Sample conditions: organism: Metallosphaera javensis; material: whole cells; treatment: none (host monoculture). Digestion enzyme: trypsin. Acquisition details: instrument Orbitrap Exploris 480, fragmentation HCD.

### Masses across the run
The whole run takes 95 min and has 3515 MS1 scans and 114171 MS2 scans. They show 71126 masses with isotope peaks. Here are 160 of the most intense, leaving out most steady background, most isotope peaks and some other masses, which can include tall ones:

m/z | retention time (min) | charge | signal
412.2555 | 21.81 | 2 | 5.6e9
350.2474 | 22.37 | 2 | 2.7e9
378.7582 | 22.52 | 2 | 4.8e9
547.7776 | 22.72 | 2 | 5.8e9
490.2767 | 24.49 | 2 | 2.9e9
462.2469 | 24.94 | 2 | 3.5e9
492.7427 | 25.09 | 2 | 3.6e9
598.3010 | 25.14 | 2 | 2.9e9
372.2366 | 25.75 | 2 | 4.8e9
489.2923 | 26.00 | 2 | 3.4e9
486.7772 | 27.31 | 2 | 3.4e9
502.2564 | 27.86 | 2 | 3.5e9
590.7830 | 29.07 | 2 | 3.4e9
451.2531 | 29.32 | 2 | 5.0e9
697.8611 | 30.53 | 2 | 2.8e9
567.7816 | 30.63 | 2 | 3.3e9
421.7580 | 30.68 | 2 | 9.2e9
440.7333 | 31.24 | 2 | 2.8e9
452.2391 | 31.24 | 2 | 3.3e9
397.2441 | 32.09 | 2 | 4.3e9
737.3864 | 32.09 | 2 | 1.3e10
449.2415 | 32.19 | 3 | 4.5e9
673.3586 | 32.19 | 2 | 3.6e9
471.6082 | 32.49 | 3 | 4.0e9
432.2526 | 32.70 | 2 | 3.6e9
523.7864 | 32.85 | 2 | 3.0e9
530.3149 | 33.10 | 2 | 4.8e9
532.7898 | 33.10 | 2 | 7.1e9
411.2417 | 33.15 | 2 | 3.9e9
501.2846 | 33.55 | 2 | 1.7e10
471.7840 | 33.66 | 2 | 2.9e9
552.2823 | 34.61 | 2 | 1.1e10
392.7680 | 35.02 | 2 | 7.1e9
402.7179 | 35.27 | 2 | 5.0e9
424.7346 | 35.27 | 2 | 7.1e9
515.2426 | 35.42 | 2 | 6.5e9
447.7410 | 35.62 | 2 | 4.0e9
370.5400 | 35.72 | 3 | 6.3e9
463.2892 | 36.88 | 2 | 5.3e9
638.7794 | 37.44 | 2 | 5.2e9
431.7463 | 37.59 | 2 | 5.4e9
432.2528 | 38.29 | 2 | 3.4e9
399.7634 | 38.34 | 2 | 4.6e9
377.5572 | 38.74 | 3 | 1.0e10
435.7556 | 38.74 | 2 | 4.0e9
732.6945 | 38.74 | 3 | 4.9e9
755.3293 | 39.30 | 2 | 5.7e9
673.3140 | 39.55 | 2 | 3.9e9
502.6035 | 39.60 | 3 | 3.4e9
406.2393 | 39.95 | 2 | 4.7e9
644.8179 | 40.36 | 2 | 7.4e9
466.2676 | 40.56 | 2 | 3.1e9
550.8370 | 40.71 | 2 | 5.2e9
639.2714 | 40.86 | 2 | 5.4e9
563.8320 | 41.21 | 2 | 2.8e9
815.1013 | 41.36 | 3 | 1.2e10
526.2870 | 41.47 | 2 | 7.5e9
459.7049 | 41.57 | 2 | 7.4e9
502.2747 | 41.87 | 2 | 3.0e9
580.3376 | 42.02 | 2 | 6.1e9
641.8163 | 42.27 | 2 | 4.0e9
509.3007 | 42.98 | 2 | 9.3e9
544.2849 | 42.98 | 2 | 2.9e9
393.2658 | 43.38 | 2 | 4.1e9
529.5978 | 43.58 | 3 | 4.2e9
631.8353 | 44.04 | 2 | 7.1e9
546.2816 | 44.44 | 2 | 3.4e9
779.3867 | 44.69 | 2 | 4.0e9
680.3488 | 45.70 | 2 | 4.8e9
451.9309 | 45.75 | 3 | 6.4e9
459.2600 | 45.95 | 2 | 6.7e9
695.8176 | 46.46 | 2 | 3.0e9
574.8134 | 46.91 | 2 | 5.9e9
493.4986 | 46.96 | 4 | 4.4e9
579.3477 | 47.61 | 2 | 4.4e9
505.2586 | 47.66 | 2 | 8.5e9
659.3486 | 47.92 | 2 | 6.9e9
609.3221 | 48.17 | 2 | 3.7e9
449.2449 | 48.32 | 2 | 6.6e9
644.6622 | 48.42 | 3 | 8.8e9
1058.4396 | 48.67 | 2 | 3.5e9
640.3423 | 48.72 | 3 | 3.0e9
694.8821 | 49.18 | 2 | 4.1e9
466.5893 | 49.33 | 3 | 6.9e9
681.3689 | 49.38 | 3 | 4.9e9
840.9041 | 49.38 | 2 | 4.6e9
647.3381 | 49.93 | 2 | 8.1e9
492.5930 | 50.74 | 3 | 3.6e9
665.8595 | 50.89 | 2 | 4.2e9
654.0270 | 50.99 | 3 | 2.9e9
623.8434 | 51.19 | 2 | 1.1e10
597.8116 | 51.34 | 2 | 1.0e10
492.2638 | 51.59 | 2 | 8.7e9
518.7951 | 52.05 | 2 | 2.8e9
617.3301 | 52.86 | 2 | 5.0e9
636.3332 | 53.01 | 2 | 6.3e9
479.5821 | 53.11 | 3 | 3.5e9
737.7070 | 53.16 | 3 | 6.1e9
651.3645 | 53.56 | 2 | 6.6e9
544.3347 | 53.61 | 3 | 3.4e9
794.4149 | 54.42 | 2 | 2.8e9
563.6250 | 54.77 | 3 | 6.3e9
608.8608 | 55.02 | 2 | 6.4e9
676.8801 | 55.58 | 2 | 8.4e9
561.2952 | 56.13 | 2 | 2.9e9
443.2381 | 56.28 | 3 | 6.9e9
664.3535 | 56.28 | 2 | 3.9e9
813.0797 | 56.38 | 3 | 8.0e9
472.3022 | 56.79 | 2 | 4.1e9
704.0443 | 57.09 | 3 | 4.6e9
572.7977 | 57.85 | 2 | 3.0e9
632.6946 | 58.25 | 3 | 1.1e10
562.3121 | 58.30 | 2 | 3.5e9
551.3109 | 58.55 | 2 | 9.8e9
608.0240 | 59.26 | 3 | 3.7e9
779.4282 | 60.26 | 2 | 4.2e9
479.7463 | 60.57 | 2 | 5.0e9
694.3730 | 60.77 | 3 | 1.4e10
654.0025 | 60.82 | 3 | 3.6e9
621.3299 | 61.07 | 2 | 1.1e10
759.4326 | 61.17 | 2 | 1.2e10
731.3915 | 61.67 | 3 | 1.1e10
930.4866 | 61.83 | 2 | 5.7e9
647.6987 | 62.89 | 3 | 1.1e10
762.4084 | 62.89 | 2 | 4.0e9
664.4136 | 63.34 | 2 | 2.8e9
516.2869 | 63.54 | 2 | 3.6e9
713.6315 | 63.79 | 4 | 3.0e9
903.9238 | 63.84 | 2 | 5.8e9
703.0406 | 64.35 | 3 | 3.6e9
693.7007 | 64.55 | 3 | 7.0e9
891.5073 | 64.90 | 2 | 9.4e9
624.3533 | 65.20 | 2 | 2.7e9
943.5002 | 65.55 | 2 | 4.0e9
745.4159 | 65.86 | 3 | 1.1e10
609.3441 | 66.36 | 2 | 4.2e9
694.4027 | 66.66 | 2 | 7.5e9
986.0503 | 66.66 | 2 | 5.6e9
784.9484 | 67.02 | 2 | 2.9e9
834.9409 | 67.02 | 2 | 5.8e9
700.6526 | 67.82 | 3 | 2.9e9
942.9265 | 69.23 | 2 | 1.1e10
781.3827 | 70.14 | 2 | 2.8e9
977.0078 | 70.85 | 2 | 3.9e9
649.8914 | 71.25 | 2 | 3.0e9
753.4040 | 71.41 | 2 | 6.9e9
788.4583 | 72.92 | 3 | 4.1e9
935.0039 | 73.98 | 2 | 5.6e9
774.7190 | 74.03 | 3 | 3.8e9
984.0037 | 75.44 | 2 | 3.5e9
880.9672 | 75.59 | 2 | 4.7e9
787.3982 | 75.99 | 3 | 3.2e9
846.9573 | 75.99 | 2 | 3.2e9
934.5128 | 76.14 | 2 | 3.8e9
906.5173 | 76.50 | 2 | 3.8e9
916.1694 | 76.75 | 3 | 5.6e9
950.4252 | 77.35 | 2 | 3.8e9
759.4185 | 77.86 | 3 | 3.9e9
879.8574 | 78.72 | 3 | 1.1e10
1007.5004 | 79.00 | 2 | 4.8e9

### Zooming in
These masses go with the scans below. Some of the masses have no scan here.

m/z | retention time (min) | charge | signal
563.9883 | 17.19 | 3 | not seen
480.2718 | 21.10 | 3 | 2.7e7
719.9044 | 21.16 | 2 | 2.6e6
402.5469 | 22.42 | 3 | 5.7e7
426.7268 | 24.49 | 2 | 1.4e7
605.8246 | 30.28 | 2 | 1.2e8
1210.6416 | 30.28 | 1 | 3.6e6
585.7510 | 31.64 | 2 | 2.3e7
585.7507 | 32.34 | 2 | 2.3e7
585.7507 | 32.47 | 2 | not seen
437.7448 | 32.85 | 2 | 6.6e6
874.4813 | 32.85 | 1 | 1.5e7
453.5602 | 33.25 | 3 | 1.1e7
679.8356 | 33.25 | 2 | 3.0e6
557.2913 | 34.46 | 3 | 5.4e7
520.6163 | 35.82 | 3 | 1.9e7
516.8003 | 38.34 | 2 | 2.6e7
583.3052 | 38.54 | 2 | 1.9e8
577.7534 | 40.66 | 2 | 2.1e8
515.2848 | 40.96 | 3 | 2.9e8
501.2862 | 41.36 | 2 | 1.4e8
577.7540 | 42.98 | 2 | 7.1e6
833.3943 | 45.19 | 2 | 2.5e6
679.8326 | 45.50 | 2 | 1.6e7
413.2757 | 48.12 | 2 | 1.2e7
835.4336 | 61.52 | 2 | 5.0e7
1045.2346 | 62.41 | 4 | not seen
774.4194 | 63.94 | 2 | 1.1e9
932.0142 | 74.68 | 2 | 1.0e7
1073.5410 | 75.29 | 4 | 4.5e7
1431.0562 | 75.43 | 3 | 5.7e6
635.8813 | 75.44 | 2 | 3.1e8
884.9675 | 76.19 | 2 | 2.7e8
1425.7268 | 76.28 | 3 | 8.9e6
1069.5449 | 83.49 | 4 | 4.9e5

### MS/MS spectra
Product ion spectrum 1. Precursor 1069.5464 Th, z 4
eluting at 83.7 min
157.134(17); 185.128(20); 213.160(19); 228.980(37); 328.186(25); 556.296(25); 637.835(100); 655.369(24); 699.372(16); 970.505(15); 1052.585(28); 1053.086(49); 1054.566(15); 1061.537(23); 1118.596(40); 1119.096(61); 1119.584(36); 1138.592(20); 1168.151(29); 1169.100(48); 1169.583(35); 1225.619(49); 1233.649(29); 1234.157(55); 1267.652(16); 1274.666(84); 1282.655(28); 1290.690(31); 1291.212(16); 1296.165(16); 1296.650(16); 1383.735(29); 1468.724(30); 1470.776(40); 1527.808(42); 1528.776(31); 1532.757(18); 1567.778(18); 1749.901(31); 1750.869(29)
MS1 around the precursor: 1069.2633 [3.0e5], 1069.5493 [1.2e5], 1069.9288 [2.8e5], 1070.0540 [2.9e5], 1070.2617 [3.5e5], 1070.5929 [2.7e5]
Best match: ALATLNDVIVMAQEDQILTTTFHPELSGTTSIHEYFLR (about even)
Fragment annotation: a2 (157.134), b2 (185.128), b7 (699.372), y20²⁺ (1169.100), y21²⁺ (1225.619), y27²⁺ (1567.778), y15 (1749.901)

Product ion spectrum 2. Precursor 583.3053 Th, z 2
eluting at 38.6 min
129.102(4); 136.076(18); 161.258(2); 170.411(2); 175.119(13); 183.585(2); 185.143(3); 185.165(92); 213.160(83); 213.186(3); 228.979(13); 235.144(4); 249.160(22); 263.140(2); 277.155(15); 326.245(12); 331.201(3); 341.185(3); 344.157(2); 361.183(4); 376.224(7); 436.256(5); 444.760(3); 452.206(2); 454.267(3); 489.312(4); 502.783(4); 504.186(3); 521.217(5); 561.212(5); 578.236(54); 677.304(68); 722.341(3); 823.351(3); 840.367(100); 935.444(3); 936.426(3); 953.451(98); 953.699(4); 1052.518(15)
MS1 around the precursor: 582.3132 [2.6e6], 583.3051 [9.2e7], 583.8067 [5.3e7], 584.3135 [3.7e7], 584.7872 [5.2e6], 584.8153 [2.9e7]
Best match: IVIYVGC(+57.02)GER (almost certain)
Fragment annotation: imm. Y (136.076), y1 (175.119), a2 (185.165), b2 (213.160), YV-CO internal (235.144), IY-CO internal (249.160), YV internal (263.140), IY internal (277.155), b3 (326.245), y3-NH3 (344.157), y3 (361.183), VIY internal (376.224), b4 (489.312), y4-NH3 (504.186), y4 (521.217), y5-NH3 (561.212), y5 (578.236), y6 (677.304), y7 (840.367), y8-H2O (935.444), y8-NH3 (936.426), y8 (953.451), y9 (1052.518)

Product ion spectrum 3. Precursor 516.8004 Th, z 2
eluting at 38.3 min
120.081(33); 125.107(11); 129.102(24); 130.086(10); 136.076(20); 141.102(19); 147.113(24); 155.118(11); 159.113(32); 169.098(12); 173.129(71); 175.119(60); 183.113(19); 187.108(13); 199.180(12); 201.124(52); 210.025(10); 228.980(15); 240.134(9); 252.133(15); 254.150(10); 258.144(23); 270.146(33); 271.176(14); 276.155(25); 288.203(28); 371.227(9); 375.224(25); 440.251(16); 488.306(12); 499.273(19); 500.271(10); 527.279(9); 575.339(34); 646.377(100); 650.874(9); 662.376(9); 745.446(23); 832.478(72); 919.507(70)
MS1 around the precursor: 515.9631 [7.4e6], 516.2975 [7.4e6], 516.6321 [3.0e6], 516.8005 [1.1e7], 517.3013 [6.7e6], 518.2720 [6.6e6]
Best match: LSSVASLVEK (almost certain)
Fragment annotation: y1-H2O (129.102), y1-NH3 (130.086), y1 (147.113), SV-CO internal (159.113), SV-H2O internal (169.098), a2 (173.129), b2-H2O (183.113), SV internal (187.108), b2 (201.124), y2-H2O (258.144), b3-H2O (270.146), y2 (276.155), VASL internal (371.227), y3 (375.224), b5-H2O (440.251), y4 (488.306), b6-H2O (527.279), y5 (575.339), y6 (646.377), y7 (745.446), y8 (832.478), y9 (919.507)

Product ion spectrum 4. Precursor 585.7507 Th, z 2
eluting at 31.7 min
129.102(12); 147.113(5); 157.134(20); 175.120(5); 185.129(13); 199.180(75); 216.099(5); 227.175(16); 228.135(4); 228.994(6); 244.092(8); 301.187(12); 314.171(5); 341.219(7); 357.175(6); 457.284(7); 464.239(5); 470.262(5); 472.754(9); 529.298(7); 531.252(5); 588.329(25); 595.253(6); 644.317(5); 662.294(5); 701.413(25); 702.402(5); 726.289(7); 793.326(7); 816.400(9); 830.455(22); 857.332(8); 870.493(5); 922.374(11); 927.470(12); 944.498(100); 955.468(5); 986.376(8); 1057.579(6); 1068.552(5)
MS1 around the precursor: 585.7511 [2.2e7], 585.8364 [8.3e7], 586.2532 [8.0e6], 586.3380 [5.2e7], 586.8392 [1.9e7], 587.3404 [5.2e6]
Best match: ALEMMM(+15.99)TGDR (highly likely)
Fragment annotation: a2 (157.134), y1 (175.120), b2 (185.129), b3 (314.171), y5-CH4SO (531.252), y5 (595.253), y6-CH4SO (662.294), y6 (726.289), y7 (857.332), y8-CH4SO (922.374), y8 (986.376)
Likely also present: LINELMRPGK, charge 2, m/z 585.84; its peaks: y1 (147.113), b2 (227.175), y3 (301.187), b3 (341.219), b4 (470.262), y5 (588.329), y6 (701.413), y7 (830.455), b7 (870.493), y8 (944.498), y9 (1057.579)

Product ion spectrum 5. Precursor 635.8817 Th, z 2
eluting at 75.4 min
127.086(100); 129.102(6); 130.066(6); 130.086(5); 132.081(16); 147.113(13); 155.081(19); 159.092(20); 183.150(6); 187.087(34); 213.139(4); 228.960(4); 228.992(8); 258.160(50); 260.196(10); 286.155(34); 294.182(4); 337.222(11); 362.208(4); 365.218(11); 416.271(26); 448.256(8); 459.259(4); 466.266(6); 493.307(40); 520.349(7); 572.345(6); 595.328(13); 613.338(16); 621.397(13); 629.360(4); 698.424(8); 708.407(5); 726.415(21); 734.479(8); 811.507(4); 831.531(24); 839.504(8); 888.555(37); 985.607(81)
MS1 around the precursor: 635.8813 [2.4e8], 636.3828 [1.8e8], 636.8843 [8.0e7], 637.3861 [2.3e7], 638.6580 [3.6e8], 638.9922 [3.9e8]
Best match: VWPGPLTFILK (almost certain)
Fragment annotation: PG-CO internal (127.086), y1-H2O (129.102), y1-NH3 (130.086), y1 (147.113), PG internal (155.081), imm. W (159.092), a2 (258.160), y2 (260.196), b2 (286.155), LTF internal (362.208), PGPL internal (365.218), y7²⁺ (416.271), PLTF internal (459.259), PGPLT internal (466.266), y9²⁺ (493.307), y4 (520.349), PLTFI internal (572.345), PGPLTF internal (613.338), y5 (621.397), y6 (734.479), y7 (831.531), y8 (888.555), y9 (985.607)

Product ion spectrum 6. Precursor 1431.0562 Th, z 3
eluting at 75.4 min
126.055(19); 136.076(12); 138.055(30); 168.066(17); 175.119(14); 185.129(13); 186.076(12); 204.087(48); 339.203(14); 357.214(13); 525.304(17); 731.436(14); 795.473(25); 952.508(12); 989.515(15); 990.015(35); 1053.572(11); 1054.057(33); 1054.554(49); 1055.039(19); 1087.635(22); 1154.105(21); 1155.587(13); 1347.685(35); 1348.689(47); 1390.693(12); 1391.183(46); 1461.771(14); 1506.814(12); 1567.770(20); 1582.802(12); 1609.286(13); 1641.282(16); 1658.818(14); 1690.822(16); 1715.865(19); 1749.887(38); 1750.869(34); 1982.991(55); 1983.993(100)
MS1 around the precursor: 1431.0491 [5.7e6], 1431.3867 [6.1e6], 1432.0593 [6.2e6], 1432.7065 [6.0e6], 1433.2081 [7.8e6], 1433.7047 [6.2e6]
Best match: ALATLNDVIVM(+15.99)AQEDQILTTTFHPELSGTTSIHEYFLR (about even)
Fragment annotation: imm. Y (136.076), y1 (175.119), b2 (185.129), b4-H2O (339.203), b4 (357.214), y27²⁺ (1567.770), b15-H2O (1582.802), y28-CH4SO²⁺ (1609.286), y28²⁺ (1641.282), y29-CH4SO²⁺ (1658.818), y29²⁺ (1690.822), y15 (1749.887)

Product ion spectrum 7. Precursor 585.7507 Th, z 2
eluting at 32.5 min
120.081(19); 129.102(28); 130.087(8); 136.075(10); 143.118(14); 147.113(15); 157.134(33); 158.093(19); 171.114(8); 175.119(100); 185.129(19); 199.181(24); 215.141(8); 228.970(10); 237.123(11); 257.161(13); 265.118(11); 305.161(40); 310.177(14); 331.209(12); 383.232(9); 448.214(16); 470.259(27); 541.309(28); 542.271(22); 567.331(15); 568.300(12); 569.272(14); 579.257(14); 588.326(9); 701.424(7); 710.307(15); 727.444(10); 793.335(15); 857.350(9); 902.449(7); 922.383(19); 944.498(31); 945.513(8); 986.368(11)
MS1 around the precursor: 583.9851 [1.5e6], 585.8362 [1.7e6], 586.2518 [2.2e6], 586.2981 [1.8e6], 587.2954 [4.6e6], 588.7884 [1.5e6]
The same precursor as scan 4. A modification may sit on another residue here, which would move the fragments between the two sites. Shared peaks include scan 4's b2, y1 and y8.
Best match: ALEM(+15.99)MMTGDR (highly likely)
Fragment annotation: a2 (157.134), y1-NH3 (158.093), y1 (175.119), b2 (185.129), y4 (448.214), y5 (579.257), y6 (710.307), y7-CH4SO (793.335), y8-CH4SO (922.383), y8 (986.368)

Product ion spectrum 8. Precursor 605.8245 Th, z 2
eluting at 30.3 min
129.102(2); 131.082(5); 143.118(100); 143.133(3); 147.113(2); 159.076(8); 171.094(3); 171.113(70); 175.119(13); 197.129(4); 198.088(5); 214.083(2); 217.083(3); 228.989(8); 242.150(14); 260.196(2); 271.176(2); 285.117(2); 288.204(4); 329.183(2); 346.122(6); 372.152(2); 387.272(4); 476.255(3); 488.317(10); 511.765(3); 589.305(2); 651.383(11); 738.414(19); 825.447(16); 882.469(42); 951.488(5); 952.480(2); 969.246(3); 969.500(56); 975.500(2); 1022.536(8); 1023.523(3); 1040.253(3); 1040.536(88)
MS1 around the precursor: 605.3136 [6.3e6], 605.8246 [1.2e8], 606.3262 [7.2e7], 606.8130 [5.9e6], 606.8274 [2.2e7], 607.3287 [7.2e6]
Best match: AVASGSSYTVIR (almost certain)
Fragment annotation: AS-CO internal (131.082), a2 (143.118), AS internal (159.076), b2 (171.113), y1 (175.119), b3 (242.150), y2-NH3 (271.176), y2 (288.204), b4 (329.183), y3 (387.272), y4 (488.317), y10-H2O²⁺ (511.765), y5 (651.383), y6 (738.414), y7 (825.447), y8 (882.469), y9-H2O (951.488), y9-NH3 (952.480), y9 (969.500), y10-H2O (1022.536), y10 (1040.536)

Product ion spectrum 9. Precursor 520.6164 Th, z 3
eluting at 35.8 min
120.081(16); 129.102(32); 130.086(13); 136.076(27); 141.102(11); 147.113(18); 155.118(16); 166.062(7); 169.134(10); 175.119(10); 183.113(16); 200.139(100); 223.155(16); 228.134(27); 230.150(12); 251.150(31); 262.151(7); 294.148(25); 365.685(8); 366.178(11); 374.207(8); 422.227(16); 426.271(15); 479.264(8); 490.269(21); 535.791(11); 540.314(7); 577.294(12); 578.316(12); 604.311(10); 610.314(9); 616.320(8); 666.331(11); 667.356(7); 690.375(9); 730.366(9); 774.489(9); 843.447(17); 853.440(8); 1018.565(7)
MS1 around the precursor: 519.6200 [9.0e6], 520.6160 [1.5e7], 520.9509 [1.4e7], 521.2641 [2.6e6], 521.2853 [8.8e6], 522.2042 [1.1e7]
Best match: NILHIDHLNPVM(+15.99)K (almost certain)
Fragment annotation: y1-H2O (129.102), y1-NH3 (130.086), y1 (147.113), a2 (200.139), LH-CO internal (223.155), b2 (228.134), y2-CH4SO (230.150), LH internal (251.150), y2 (294.148), HID internal (366.178), b7²⁺ (422.227), y4-CH4SO (426.271), LHID internal (479.264), y4 (490.269), b9²⁺ (535.791), y5-CH4SO (540.314), y10-CH4SO²⁺ (578.316), y5 (604.311), y10²⁺ (610.314), b7 (843.447), y9-CH4SO (1018.565)

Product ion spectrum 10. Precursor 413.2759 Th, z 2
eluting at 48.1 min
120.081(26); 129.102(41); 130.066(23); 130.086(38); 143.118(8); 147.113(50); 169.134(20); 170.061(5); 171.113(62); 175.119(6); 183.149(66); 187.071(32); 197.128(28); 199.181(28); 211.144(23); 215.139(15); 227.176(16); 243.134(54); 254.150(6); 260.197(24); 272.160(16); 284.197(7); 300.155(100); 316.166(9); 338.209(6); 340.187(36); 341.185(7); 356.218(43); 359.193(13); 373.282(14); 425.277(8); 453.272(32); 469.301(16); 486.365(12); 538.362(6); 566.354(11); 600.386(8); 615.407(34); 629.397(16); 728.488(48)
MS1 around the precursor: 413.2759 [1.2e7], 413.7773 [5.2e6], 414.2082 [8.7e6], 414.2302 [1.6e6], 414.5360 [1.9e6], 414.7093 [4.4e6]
Best match: PLEILLK (almost certain)
Fragment annotation: y1-H2O (129.102), y1-NH3 (130.086), y1 (147.113), a2 (183.149), b2 (211.144), y2 (260.197), LEI-H2O internal (338.209), b3 (340.187), LEI internal (356.218), y3 (373.282), a4 (425.277), b4 (453.272), LEIL internal (469.301), y4 (486.365), a5 (538.362), b5 (566.354), y5 (615.407), y6 (728.488)

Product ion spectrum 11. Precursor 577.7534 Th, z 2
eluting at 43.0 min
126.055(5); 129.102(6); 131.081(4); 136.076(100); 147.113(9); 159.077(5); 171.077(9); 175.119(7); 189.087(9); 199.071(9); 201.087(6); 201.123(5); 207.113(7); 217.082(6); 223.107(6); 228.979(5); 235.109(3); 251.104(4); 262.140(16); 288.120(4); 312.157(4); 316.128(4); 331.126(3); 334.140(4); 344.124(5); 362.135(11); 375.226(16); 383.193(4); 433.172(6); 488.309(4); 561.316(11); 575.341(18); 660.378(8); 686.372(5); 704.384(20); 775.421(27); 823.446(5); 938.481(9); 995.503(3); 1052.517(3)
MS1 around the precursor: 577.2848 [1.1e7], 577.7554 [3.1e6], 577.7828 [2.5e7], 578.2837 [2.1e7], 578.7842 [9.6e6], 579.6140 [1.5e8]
Best match: ALEMMMTGDR (about even)
Fragment annotation: y1 (175.119)
Likely also present: TGGDYVWISR, charge 2, m/z 577.29; its peaks: b2 (159.077), b4 (331.126), y4 (561.316), y5 (660.378), y6 (823.446), y9 (1052.517)

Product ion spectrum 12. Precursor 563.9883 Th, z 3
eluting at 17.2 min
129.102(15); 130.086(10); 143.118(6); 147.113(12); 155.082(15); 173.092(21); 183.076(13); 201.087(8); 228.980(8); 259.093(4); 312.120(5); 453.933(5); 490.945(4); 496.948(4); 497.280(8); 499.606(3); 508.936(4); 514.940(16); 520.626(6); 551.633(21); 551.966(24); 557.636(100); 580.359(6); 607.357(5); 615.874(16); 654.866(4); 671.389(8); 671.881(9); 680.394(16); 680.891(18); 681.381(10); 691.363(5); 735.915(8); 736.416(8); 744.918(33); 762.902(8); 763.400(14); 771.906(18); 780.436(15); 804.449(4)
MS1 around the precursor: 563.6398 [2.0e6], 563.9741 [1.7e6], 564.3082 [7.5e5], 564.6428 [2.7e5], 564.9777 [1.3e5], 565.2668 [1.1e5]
Best match: unknown

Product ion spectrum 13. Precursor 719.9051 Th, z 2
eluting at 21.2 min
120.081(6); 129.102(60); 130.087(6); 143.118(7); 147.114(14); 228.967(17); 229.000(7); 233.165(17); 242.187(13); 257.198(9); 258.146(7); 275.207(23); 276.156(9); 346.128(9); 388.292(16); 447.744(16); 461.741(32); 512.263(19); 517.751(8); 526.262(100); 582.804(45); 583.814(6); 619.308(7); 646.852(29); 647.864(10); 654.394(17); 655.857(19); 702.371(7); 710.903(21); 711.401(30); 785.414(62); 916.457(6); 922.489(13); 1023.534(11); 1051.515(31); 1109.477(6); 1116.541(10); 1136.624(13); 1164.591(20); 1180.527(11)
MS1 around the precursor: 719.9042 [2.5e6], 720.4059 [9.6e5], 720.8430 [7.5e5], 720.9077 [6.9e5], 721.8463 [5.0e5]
Best match: RLGELTDHELKK (highly likely)
Fragment annotation: y1-H2O (129.102), y1-NH3 (130.087), y1 (147.114), LK internal (242.187), y2-H2O (257.198), y2 (275.207), y3 (388.292), b8²⁺ (461.741), b9-NH3²⁺ (517.751), b9²⁺ (526.262), b10²⁺ (582.804), b11²⁺ (646.852), y5 (654.394), precursor-H2O²⁺ (710.903), precursor-H2O²⁺ M+1 (711.401), b7 (785.414), b9 (1051.515), b10 (1164.591)

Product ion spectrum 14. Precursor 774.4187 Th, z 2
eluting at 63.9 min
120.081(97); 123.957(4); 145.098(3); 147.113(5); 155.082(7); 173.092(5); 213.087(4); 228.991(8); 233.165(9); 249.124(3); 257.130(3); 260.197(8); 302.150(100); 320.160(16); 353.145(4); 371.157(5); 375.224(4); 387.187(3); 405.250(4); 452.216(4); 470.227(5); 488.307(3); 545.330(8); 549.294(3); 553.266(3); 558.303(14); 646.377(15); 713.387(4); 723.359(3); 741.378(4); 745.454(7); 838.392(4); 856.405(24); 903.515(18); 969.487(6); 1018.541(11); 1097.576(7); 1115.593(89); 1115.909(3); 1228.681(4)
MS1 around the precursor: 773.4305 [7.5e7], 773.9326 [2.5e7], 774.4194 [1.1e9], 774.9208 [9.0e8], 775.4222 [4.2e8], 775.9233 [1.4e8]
Best match: ATFLPDGTVTGLDIK (almost certain)
Fragment annotation: imm. F (120.081), a2 (145.098), y1 (147.113), b2-H2O (155.082), b2 (173.092), PD internal (213.087), TF internal (249.124), y2 (260.197), b3-H2O (302.150), b3 (320.160), PDGT internal (371.157), y3 (375.224), TGLD internal (387.187), PDGTV internal (470.227), y4 (488.307), y5 (545.330), y11-H2O²⁺ (549.294), y11²⁺ (558.303), y6 (646.377), y9 (903.515), y10 (1018.541), y11-H2O (1097.576), y11 (1115.593), y12 (1228.681)

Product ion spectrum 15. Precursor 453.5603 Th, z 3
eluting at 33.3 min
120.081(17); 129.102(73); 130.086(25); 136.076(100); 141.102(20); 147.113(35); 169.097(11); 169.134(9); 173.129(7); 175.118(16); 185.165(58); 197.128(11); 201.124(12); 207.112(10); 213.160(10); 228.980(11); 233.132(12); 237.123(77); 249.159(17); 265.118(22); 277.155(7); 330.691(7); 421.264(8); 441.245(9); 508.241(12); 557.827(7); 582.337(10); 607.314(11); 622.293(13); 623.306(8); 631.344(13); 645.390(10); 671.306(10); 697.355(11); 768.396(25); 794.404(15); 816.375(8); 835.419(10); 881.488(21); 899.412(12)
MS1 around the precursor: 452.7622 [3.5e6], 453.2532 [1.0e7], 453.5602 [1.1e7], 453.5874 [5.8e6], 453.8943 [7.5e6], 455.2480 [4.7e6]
Best match: PAYKDLYDM(+15.99)VK (almost certain)
Fragment annotation: y1-H2O (129.102), y1-NH3 (130.086), imm. Y (136.076), a2 (141.102), y1 (147.113), b2 (169.097), y4 (508.241), y10-H2O²⁺ (622.293), y5 (671.306), y7-CH4SO (835.419), y7 (899.412)

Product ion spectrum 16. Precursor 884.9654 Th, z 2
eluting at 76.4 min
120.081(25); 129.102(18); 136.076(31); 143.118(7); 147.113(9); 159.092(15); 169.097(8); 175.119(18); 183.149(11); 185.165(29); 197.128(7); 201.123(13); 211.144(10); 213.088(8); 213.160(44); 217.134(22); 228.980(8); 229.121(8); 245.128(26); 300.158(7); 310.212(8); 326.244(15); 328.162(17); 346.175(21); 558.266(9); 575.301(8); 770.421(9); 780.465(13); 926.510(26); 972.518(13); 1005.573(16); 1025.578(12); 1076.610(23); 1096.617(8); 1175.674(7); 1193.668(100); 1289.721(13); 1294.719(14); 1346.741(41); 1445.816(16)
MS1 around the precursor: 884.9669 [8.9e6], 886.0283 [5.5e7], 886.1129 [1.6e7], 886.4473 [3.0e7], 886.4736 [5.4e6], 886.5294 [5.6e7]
Best match: ETPFTPAVGVFFSTLR (highly likely)
Fragment annotation: imm. F (120.081), y1 (175.119), b2-H2O (213.088), a3 (300.158), TPF internal (346.175), y6 (770.421), y8 (926.510), y9 (1025.578), y10 (1096.617), y11 (1193.668), y12 (1294.719)

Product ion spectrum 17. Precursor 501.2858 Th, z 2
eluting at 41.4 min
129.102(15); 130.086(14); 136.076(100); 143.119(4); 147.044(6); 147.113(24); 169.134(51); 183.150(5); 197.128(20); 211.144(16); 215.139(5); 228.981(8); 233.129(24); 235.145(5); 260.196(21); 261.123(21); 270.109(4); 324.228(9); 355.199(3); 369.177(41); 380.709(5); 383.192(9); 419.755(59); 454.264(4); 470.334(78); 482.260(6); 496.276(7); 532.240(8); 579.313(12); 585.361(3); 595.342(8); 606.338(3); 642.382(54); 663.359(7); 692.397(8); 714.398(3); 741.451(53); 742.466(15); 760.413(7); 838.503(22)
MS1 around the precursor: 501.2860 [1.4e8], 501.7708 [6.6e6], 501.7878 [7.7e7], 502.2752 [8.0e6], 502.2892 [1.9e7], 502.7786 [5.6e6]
Best match: YPVGDPLIK (almost certain)
Fragment annotation: y1-H2O (129.102), y1-NH3 (130.086), imm. Y (136.076), y1 (147.113), PV-CO internal (169.134), PL-CO internal (183.150), PV internal (197.128), PL internal (211.144), a2 (233.129), y2 (260.196), b2 (261.123), GDP internal (270.109), PLI internal (324.228), PVGD internal (369.177), GDPL internal (383.192), y8²⁺ (419.755), y4 (470.334), b5 (532.240), PVGDPL internal (579.313), y5 (585.361), y6 (642.382), y7 (741.451), y8 (838.503)

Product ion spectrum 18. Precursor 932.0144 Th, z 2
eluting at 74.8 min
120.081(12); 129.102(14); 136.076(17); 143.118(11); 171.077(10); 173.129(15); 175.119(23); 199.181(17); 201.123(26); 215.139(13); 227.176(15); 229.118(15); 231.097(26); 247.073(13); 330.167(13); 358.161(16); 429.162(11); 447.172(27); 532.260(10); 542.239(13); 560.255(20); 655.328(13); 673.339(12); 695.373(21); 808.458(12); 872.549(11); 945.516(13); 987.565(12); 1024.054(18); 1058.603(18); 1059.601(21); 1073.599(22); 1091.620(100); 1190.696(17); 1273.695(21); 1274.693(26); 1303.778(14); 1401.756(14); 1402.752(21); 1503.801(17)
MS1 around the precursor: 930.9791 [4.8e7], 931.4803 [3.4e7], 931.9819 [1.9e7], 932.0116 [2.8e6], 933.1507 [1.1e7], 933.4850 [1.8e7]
Best match: TETDILVPAALENVIHK (highly likely)
Fragment annotation: y1-H2O (129.102), b2 (231.097), TDI internal (330.167), b4-H2O (429.162), b4 (447.172), a5 (532.260), b5 (560.255), b6-H2O (655.328), b6 (673.339), y15-NH3²⁺ (808.458), y10 (1091.620), y11 (1190.696), y12 (1303.778)

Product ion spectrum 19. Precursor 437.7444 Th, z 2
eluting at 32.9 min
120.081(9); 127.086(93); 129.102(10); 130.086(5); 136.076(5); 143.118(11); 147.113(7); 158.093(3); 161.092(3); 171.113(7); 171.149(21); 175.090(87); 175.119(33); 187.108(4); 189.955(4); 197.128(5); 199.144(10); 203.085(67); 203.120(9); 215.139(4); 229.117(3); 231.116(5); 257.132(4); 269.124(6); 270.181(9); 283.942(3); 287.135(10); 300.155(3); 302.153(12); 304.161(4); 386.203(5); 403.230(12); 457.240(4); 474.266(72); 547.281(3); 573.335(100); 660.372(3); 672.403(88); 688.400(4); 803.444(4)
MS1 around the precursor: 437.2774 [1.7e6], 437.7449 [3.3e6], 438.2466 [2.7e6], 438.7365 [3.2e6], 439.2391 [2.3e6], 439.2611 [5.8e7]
Best match: AMVVAVER (almost certain)
Fragment annotation: VA-CO internal (143.118), y1-NH3 (158.093), VA internal (171.113), VV-CO internal (171.149), a2 (175.090), y1 (175.119), VV internal (199.144), b2 (203.085), MV-CO internal (203.120), VE internal (229.117), MV internal (231.116), VVA internal (270.181), y2-NH3 (287.135), AVE internal (300.155), b3 (302.153), y2 (304.161), y3-NH3 (386.203), y3 (403.230), y4-NH3 (457.240), y4 (474.266), y5 (573.335), y6 (672.403), y7 (803.444)

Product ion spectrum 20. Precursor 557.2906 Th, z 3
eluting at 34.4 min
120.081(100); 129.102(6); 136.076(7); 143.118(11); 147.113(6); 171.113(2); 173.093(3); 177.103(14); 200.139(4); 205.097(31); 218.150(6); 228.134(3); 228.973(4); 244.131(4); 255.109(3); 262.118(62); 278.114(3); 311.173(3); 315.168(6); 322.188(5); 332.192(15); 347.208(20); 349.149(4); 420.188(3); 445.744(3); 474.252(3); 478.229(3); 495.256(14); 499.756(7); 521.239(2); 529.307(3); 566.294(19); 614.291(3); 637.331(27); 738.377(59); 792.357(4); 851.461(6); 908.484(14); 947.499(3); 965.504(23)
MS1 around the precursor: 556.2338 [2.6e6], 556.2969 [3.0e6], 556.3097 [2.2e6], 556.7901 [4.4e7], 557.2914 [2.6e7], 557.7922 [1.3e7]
Best match: FSQFIPIGVGEYNAK (highly likely)
Fragment annotation: imm. F (120.081), y1-H2O (129.102), imm. Y (136.076), y1 (147.113), y2-H2O (200.139), y2 (218.150), y3-NH3 (315.168), y3 (332.192), YNA internal (349.149), y4-NH3 (478.229), y4 (495.256)

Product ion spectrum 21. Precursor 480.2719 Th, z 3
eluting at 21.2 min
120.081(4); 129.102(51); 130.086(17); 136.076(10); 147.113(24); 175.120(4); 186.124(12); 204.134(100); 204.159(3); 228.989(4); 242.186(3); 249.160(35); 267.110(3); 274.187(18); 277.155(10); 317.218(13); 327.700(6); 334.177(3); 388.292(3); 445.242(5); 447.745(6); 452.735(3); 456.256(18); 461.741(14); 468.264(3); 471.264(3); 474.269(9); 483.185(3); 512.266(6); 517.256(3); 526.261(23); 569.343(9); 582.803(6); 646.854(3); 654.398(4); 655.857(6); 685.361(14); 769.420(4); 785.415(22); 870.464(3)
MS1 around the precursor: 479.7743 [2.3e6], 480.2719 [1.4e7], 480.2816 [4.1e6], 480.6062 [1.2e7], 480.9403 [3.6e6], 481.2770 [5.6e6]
The same neutral mass as scan 13, at another charge and at about the same time. Shared peaks include scan 13's b7, b8²⁺, b9²⁺, b10²⁺, b11²⁺, y1, y3 and y5.
Best match: RLGELTDHELKK (almost certain)
Fragment annotation: y1-H2O (129.102), y1-NH3 (130.086), y1 (147.113), y5²⁺ (327.700), y3 (388.292), b8-H2O²⁺ (452.735), b4 (456.256), b8²⁺ (461.741), precursor-H2O³⁺ (474.269), TDHE internal (483.185), b9-H2O²⁺ (517.256), b9²⁺ (526.261), b5 (569.343), b10²⁺ (582.803), b11²⁺ (646.854), y5 (654.398), y6 (769.420), b7 (785.415), y7 (870.464)

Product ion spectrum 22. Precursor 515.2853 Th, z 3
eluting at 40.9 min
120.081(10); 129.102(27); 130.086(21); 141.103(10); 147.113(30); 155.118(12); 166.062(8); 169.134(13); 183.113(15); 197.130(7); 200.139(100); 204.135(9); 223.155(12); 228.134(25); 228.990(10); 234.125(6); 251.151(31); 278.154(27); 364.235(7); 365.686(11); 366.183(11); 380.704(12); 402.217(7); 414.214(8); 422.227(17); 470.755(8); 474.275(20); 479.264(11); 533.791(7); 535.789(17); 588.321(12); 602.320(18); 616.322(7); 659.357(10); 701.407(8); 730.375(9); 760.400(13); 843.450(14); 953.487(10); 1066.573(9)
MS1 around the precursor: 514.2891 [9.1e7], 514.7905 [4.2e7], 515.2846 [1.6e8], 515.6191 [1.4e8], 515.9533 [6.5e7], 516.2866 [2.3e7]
Against scan 9, this peptide measures about 15.99 Da lighter. Shared peaks include that scan's b2, b7, b7²⁺, b9²⁺ and y1. Shifted by that mass, divided by the ion's charge: that scan's y2 to 278.154, y4 to 474.275, y5 to 588.321, y10²⁺ to 602.320.
Best match: NILHIDHLNPVMK (almost certain)
Fragment annotation: y1-H2O (129.102), y1-NH3 (130.086), y1 (147.113), PV-CO internal (169.134), PV internal (197.130), a2 (200.139), LH-CO internal (223.155), b2 (228.134), LH internal (251.151), y2 (278.154), ILH internal (364.235), b7²⁺ (422.227), y4 (474.275), LHID internal (479.264), y9²⁺ (533.791), b9²⁺ (535.789), y5 (588.321), y10²⁺ (602.320), y6 (701.407), b7 (843.450), y8 (953.487), y9 (1066.573)

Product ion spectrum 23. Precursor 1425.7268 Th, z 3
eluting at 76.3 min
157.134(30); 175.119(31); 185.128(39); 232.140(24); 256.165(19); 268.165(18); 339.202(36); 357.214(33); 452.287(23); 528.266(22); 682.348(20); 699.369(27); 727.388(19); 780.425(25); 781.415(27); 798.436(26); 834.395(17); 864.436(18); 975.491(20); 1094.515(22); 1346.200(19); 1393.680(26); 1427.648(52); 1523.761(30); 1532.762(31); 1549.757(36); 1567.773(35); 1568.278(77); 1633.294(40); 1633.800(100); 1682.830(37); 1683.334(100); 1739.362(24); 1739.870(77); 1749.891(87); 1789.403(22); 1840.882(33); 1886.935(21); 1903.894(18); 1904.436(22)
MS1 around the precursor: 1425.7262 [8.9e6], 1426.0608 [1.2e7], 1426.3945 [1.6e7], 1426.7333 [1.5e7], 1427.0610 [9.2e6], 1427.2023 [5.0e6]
Best match: ALATLNDVIVMAQEDQILTTTFHPELSGTTSIHEYFLR (highly likely)
Fragment annotation: a2 (157.134), y1 (175.119), b2 (185.128), b3 (256.165), b4-H2O (339.202), b4 (357.214), b5-H2O (452.287), b7 (699.369), b8-H2O (780.425), b8-NH3 (781.415), b8 (798.436), y6 (864.436), y23²⁺ (1346.200), y12-NH3 (1393.680), y27²⁺ (1567.773), y27²⁺ M+1 (1568.278), y28²⁺ (1633.294), y28²⁺ M+1 (1633.800), y29²⁺ (1682.830), y29²⁺ M+1 (1683.334), y30²⁺ (1739.362), y30²⁺ M+1 (1739.870), y15 (1749.891), y16 (1886.935)

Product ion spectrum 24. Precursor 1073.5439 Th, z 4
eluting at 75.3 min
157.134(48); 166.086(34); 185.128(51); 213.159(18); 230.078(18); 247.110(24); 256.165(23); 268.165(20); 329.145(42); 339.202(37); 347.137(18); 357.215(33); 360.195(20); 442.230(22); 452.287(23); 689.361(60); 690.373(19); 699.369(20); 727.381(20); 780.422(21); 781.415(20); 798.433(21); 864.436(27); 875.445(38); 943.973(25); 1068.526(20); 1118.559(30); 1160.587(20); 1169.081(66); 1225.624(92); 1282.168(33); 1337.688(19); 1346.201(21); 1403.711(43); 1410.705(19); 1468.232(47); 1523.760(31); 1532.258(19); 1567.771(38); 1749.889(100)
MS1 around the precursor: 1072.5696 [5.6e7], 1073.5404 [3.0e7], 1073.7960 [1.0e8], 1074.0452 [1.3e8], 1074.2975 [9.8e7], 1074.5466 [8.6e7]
Against scan 23, the neutral mass is about 15.99 Da heavier. Shared peaks include scan 23's b3, b4, b7, b8, y6, y15, y23²⁺ and y27²⁺.
Best match: ALATLNDVIVM(+15.99)AQEDQILTTTFHPELSGTTSIHEYFLR (almost certain)
Fragment annotation: a2 (157.134), b2 (185.128), VI internal (213.159), ND internal (230.078), VM(+15.99) internal (247.110), b3 (256.165), NDV internal (329.145), b4-H2O (339.202), M(+15.99)AQ internal (347.137), b4 (357.215), IVM(+15.99) internal (360.195), LNDV internal (442.230), b5-H2O (452.287), b7 (699.369), y5 (727.381), b8-H2O (780.422), b8-NH3 (781.415), b8 (798.433), y6 (864.436), y15²⁺ (875.445), y16²⁺ (943.973), y19²⁺ (1118.559), y20²⁺ (1169.081), y21²⁺ (1225.624), y22²⁺ (1282.168), y23-NH3²⁺ (1337.688), y23²⁺ (1346.201), y24²⁺ (1403.711), y12 (1410.705), y25²⁺ (1468.232), y26²⁺ (1532.258), y27²⁺ (1567.771), y15 (1749.889)

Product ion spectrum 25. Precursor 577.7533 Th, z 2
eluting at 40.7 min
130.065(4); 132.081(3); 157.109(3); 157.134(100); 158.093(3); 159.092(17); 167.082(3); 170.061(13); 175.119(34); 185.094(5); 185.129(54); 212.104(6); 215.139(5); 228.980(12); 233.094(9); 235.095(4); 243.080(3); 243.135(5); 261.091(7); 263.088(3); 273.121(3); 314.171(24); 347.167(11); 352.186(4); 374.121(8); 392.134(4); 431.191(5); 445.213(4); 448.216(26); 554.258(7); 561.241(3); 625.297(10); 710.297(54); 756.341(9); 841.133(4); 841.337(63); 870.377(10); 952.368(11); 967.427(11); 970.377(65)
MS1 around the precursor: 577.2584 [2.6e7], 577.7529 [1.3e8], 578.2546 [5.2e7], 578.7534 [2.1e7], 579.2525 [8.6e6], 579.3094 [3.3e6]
Relative to scan 4, the neutral mass is about 15.99 Da lighter. The peaks in common include scan 4's b2, b3 and y1. Shifted by that mass: that scan's y6 to 710.297, y7 to 841.337, y8 to 970.377.
Best match: ALEMMMTGDR (almost certain)
Fragment annotation: y1-H2O (157.109), a2 (157.134), y1-NH3 (158.093), y1 (175.119), b2 (185.129), LE-CO internal (215.139), MT internal (233.094), MM-CO internal (235.095), EM-H2O internal (243.080), LE internal (243.135), EM internal (261.091), MM internal (263.088), y2-NH3 (273.121), b3 (314.171), y3 (347.167), EMM-H2O internal (374.121), EMM internal (392.134), y4-NH3 (431.191), b4 (445.213), y4 (448.216), y5-H2O (561.241), y6 (710.297), y7 (841.337), y8-H2O (952.368), y8 (970.377)

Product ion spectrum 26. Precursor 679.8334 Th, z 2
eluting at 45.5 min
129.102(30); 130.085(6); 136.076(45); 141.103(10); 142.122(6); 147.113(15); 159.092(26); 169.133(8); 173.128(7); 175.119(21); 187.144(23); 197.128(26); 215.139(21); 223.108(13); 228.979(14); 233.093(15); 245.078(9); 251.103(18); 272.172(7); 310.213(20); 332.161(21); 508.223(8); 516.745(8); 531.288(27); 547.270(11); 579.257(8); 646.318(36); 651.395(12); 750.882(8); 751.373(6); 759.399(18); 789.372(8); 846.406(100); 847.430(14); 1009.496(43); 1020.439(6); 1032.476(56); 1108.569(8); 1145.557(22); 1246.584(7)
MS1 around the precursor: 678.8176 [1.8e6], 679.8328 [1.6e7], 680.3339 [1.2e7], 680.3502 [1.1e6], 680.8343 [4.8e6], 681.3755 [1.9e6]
Best match: YSVYSLN(+0.98)GEAVR (almost certain)
Fragment annotation: imm. Y (136.076), y1 (175.119), a2 (223.108), b2-H2O (233.093), b2 (251.103), b3-H2O (332.161), y5 (531.288), y6 (646.318), y7 (759.399), y9 (1009.496), y10 (1108.569)

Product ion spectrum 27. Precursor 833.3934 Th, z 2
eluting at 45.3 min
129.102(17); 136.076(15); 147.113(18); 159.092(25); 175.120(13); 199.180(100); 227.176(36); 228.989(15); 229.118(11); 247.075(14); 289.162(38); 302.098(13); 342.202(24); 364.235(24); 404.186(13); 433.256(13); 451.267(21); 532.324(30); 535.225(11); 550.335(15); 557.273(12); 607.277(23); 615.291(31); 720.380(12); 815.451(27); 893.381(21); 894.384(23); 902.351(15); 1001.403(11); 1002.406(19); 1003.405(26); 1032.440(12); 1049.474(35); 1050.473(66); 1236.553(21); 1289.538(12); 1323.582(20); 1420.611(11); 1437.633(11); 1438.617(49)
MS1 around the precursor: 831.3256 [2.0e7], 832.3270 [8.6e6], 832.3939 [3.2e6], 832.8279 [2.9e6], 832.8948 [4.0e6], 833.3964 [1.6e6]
Best match: unidentified

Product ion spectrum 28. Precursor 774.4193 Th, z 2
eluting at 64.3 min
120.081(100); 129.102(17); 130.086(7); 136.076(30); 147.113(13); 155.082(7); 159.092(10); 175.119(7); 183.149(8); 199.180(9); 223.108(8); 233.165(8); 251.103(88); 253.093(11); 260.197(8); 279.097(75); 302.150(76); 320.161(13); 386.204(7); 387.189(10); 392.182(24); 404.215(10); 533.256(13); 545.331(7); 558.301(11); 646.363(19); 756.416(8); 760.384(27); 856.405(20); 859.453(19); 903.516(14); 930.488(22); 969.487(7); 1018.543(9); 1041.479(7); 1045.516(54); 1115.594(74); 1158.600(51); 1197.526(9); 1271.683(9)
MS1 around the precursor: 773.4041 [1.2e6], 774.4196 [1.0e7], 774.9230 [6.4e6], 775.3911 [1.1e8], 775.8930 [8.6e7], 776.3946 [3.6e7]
The same precursor as scan 14 and at about the same time. The peaks in common include that scan's b3, y1, y2, y5, y9, y10, y11 and y11²⁺.
Best match: ATFLPDGTVTGLDIK (almost certain)
Fragment annotation: imm. F (120.081), y1-H2O (129.102), y1-NH3 (130.086), y1 (147.113), b2-H2O (155.082), y2 (260.197), b3-H2O (302.150), b3 (320.161), TGLD internal (387.189), y5 (545.331), y11²⁺ (558.301), y9 (903.516), y10 (1018.543), y11 (1115.594)
Likely also present: DYILDAVNLEQEK, charge 2, m/z 775.39; its peaks: b2 (279.097), b3 (392.182), y3 (404.215), y4 (533.256), y6 (760.384), y7 (859.453), y8 (930.488), y9 (1045.516), y10 (1158.600), y11 (1271.683)

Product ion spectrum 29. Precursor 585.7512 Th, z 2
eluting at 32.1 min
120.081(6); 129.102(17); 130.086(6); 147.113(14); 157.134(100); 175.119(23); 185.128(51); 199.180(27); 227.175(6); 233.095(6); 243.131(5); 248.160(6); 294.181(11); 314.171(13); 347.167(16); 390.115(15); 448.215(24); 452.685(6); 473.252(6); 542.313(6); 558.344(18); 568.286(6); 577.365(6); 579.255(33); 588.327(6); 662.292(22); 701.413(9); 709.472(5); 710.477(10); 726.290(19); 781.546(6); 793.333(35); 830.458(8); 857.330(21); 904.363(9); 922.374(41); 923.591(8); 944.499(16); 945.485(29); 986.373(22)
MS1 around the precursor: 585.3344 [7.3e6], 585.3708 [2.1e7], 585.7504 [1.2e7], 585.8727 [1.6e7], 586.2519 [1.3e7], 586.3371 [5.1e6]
Same precursor as scan 4 and at about the same time. A modification may sit on another residue here, which would move the fragments between the two sites. Shared peaks include that scan's b2, b3, y1, y6, y7 and y8.
Best match: ALEMM(+15.99)MTGDR (highly likely)
Fragment annotation: a2 (157.134), y1 (175.119), b2 (185.128), MT internal (233.095), b3 (314.171), y3 (347.167), y4 (448.215), y5 (579.255), y6-CH4SO (662.292), y6 (726.290), y7-CH4SO (793.333), y7 (857.330), y8-CH4SO (922.374), y8 (986.373)
Likely also present: LINELMRPGK, charge 2, m/z 585.84; its peaks: y1 (147.113), b2 (227.175), y5 (588.327), y6 (701.413), y7 (830.458), y8 (944.499)

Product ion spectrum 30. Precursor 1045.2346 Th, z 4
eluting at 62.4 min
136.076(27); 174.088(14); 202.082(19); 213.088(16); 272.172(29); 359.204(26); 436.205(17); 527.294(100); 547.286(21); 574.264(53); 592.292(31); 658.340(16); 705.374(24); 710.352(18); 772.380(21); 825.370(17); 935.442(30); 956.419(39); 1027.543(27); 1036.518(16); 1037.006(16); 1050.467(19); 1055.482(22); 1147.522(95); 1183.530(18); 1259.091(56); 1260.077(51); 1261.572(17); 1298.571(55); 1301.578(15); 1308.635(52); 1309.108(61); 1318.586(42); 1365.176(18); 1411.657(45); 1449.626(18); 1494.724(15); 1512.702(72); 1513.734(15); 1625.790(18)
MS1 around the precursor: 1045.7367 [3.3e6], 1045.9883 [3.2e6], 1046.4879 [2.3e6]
Best match: NSYDDGIQTIKPASPTHGAGTFEEVLMGNPDYNMPGTPR (highly likely)
Fragment annotation: imm. Y (136.076), a2 (174.088), b2 (202.082), PD internal (213.088), y2 (272.172), y5 (527.294), y10²⁺ (574.264), y6 (658.340), y7 (772.380), y8 (935.442), y9 (1050.467), y10 (1147.522), b24²⁺ (1259.091), y11 (1261.572), y12 (1318.586), y13 (1449.626)

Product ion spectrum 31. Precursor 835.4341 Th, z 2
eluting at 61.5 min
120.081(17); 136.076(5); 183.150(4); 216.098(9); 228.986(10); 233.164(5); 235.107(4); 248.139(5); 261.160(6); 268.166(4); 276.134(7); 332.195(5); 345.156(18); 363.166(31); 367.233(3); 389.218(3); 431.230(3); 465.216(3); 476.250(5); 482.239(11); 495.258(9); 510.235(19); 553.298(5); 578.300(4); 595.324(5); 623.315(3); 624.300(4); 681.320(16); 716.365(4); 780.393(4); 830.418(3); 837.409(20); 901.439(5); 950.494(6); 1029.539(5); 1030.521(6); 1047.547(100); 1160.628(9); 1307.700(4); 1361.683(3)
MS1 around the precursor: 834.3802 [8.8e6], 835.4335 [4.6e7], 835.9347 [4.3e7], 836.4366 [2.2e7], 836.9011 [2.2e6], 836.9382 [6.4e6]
Best match: FSQFIPIGVGEYNAK (almost certain)
Fragment annotation: imm. F (120.081), imm. Y (136.076), SQ internal (216.098), FI-CO internal (233.164), b2 (235.107), QF-CO internal (248.139), FI internal (261.160), PIG internal (268.166), QF internal (276.134), y3 (332.195), b3-H2O (345.156), b3 (363.166), PIGV internal (367.233), QFI internal (389.218), SQFI internal (476.250), a4 (482.239), y4 (495.258), b4 (510.235), PIGVGE internal (553.298), a5 (595.324), b5 (623.315), y5 (624.300), y6 (681.320), y7 (780.393), y8 (837.409), y9 (950.494), b10-NH3 (1029.539), y10-NH3 (1030.521), y10 (1047.547), y11 (1160.628), y12 (1307.700)

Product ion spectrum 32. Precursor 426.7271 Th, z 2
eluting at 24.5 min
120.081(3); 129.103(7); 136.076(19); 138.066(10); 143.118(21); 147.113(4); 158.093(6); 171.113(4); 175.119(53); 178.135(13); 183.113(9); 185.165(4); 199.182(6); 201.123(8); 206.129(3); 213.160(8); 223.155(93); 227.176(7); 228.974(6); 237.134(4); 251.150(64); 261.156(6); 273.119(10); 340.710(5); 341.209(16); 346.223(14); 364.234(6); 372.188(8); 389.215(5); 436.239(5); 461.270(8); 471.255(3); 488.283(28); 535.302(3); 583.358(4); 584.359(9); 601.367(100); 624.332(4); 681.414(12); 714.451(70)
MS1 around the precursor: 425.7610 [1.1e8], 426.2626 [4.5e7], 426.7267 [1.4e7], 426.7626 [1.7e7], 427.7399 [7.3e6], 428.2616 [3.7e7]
Best match: EVYSLNK (more likely than not)
Fragment annotation: y1-H2O (129.103), imm. Y (136.076), y1 (147.113), a2 (201.123), y2 (261.156), y4 (461.270), y5 (624.332)
Likely also present: HLIVVDR, charge 2, m/z 426.26; its peaks: y1 (175.119), b2 (251.150), b3 (364.234), y3 (389.215), y4 (488.283), y5 (601.367), y6 (714.451)

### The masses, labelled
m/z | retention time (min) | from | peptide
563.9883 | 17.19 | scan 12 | unlabelled
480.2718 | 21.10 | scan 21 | RLGELTDHELKK
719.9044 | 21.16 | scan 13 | RLGELTDHELKK
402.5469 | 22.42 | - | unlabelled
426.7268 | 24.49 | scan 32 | EVYSLNK (uncertain)
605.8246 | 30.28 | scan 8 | AVASGSSYTVIR
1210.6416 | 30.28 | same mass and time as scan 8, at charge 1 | AVASGSSYTVIR
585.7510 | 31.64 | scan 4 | ALEMMM(+15.99)TGDR
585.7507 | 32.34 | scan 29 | ALEMM(+15.99)MTGDR
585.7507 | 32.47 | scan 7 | ALEM(+15.99)MMTGDR
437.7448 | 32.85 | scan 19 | AMVVAVER
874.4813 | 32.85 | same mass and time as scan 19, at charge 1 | AMVVAVER
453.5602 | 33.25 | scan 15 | PAYKDLYDM(+15.99)VK
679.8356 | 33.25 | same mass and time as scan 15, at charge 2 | PAYKDLYDM(+15.99)VK
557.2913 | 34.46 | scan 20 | FSQFIPIGVGEYNAK
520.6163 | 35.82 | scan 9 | NILHIDHLNPVM(+15.99)K
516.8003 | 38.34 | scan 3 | LSSVASLVEK
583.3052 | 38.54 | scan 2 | IVIYVGC(+57.02)GER
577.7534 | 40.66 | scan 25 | ALEMMMTGDR
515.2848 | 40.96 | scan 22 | NILHIDHLNPVMK
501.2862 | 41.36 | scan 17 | YPVGDPLIK
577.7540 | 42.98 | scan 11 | ALEMMMTGDR (uncertain)
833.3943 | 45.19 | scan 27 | unlabelled
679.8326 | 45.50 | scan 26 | YSVYSLN(+0.98)GEAVR
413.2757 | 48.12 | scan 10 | PLEILLK
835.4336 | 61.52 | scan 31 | FSQFIPIGVGEYNAK
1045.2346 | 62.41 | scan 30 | NSYDDGIQTIKPASPTHGAGTFEEVLMGNPDYNMPGTPR
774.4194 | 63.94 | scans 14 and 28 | ATFLPDGTVTGLDIK
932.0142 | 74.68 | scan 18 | TETDILVPAALENVIHK
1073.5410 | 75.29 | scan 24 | ALATLNDVIVM(+15.99)AQEDQILTTTFHPELSGTTSIHEYFLR
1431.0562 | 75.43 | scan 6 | ALATLNDVIVM(+15.99)AQEDQILTTTFHPELSGTTSIHEYFLR (uncertain)
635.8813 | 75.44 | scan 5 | VWPGPLTFILK
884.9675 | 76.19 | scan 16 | ETPFTPAVGVFFSTLR
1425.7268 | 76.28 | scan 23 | ALATLNDVIVMAQEDQILTTTFHPELSGTTSIHEYFLR
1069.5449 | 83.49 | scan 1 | ALATLNDVIVMAQEDQILTTTFHPELSGTTSIHEYFLR (uncertain)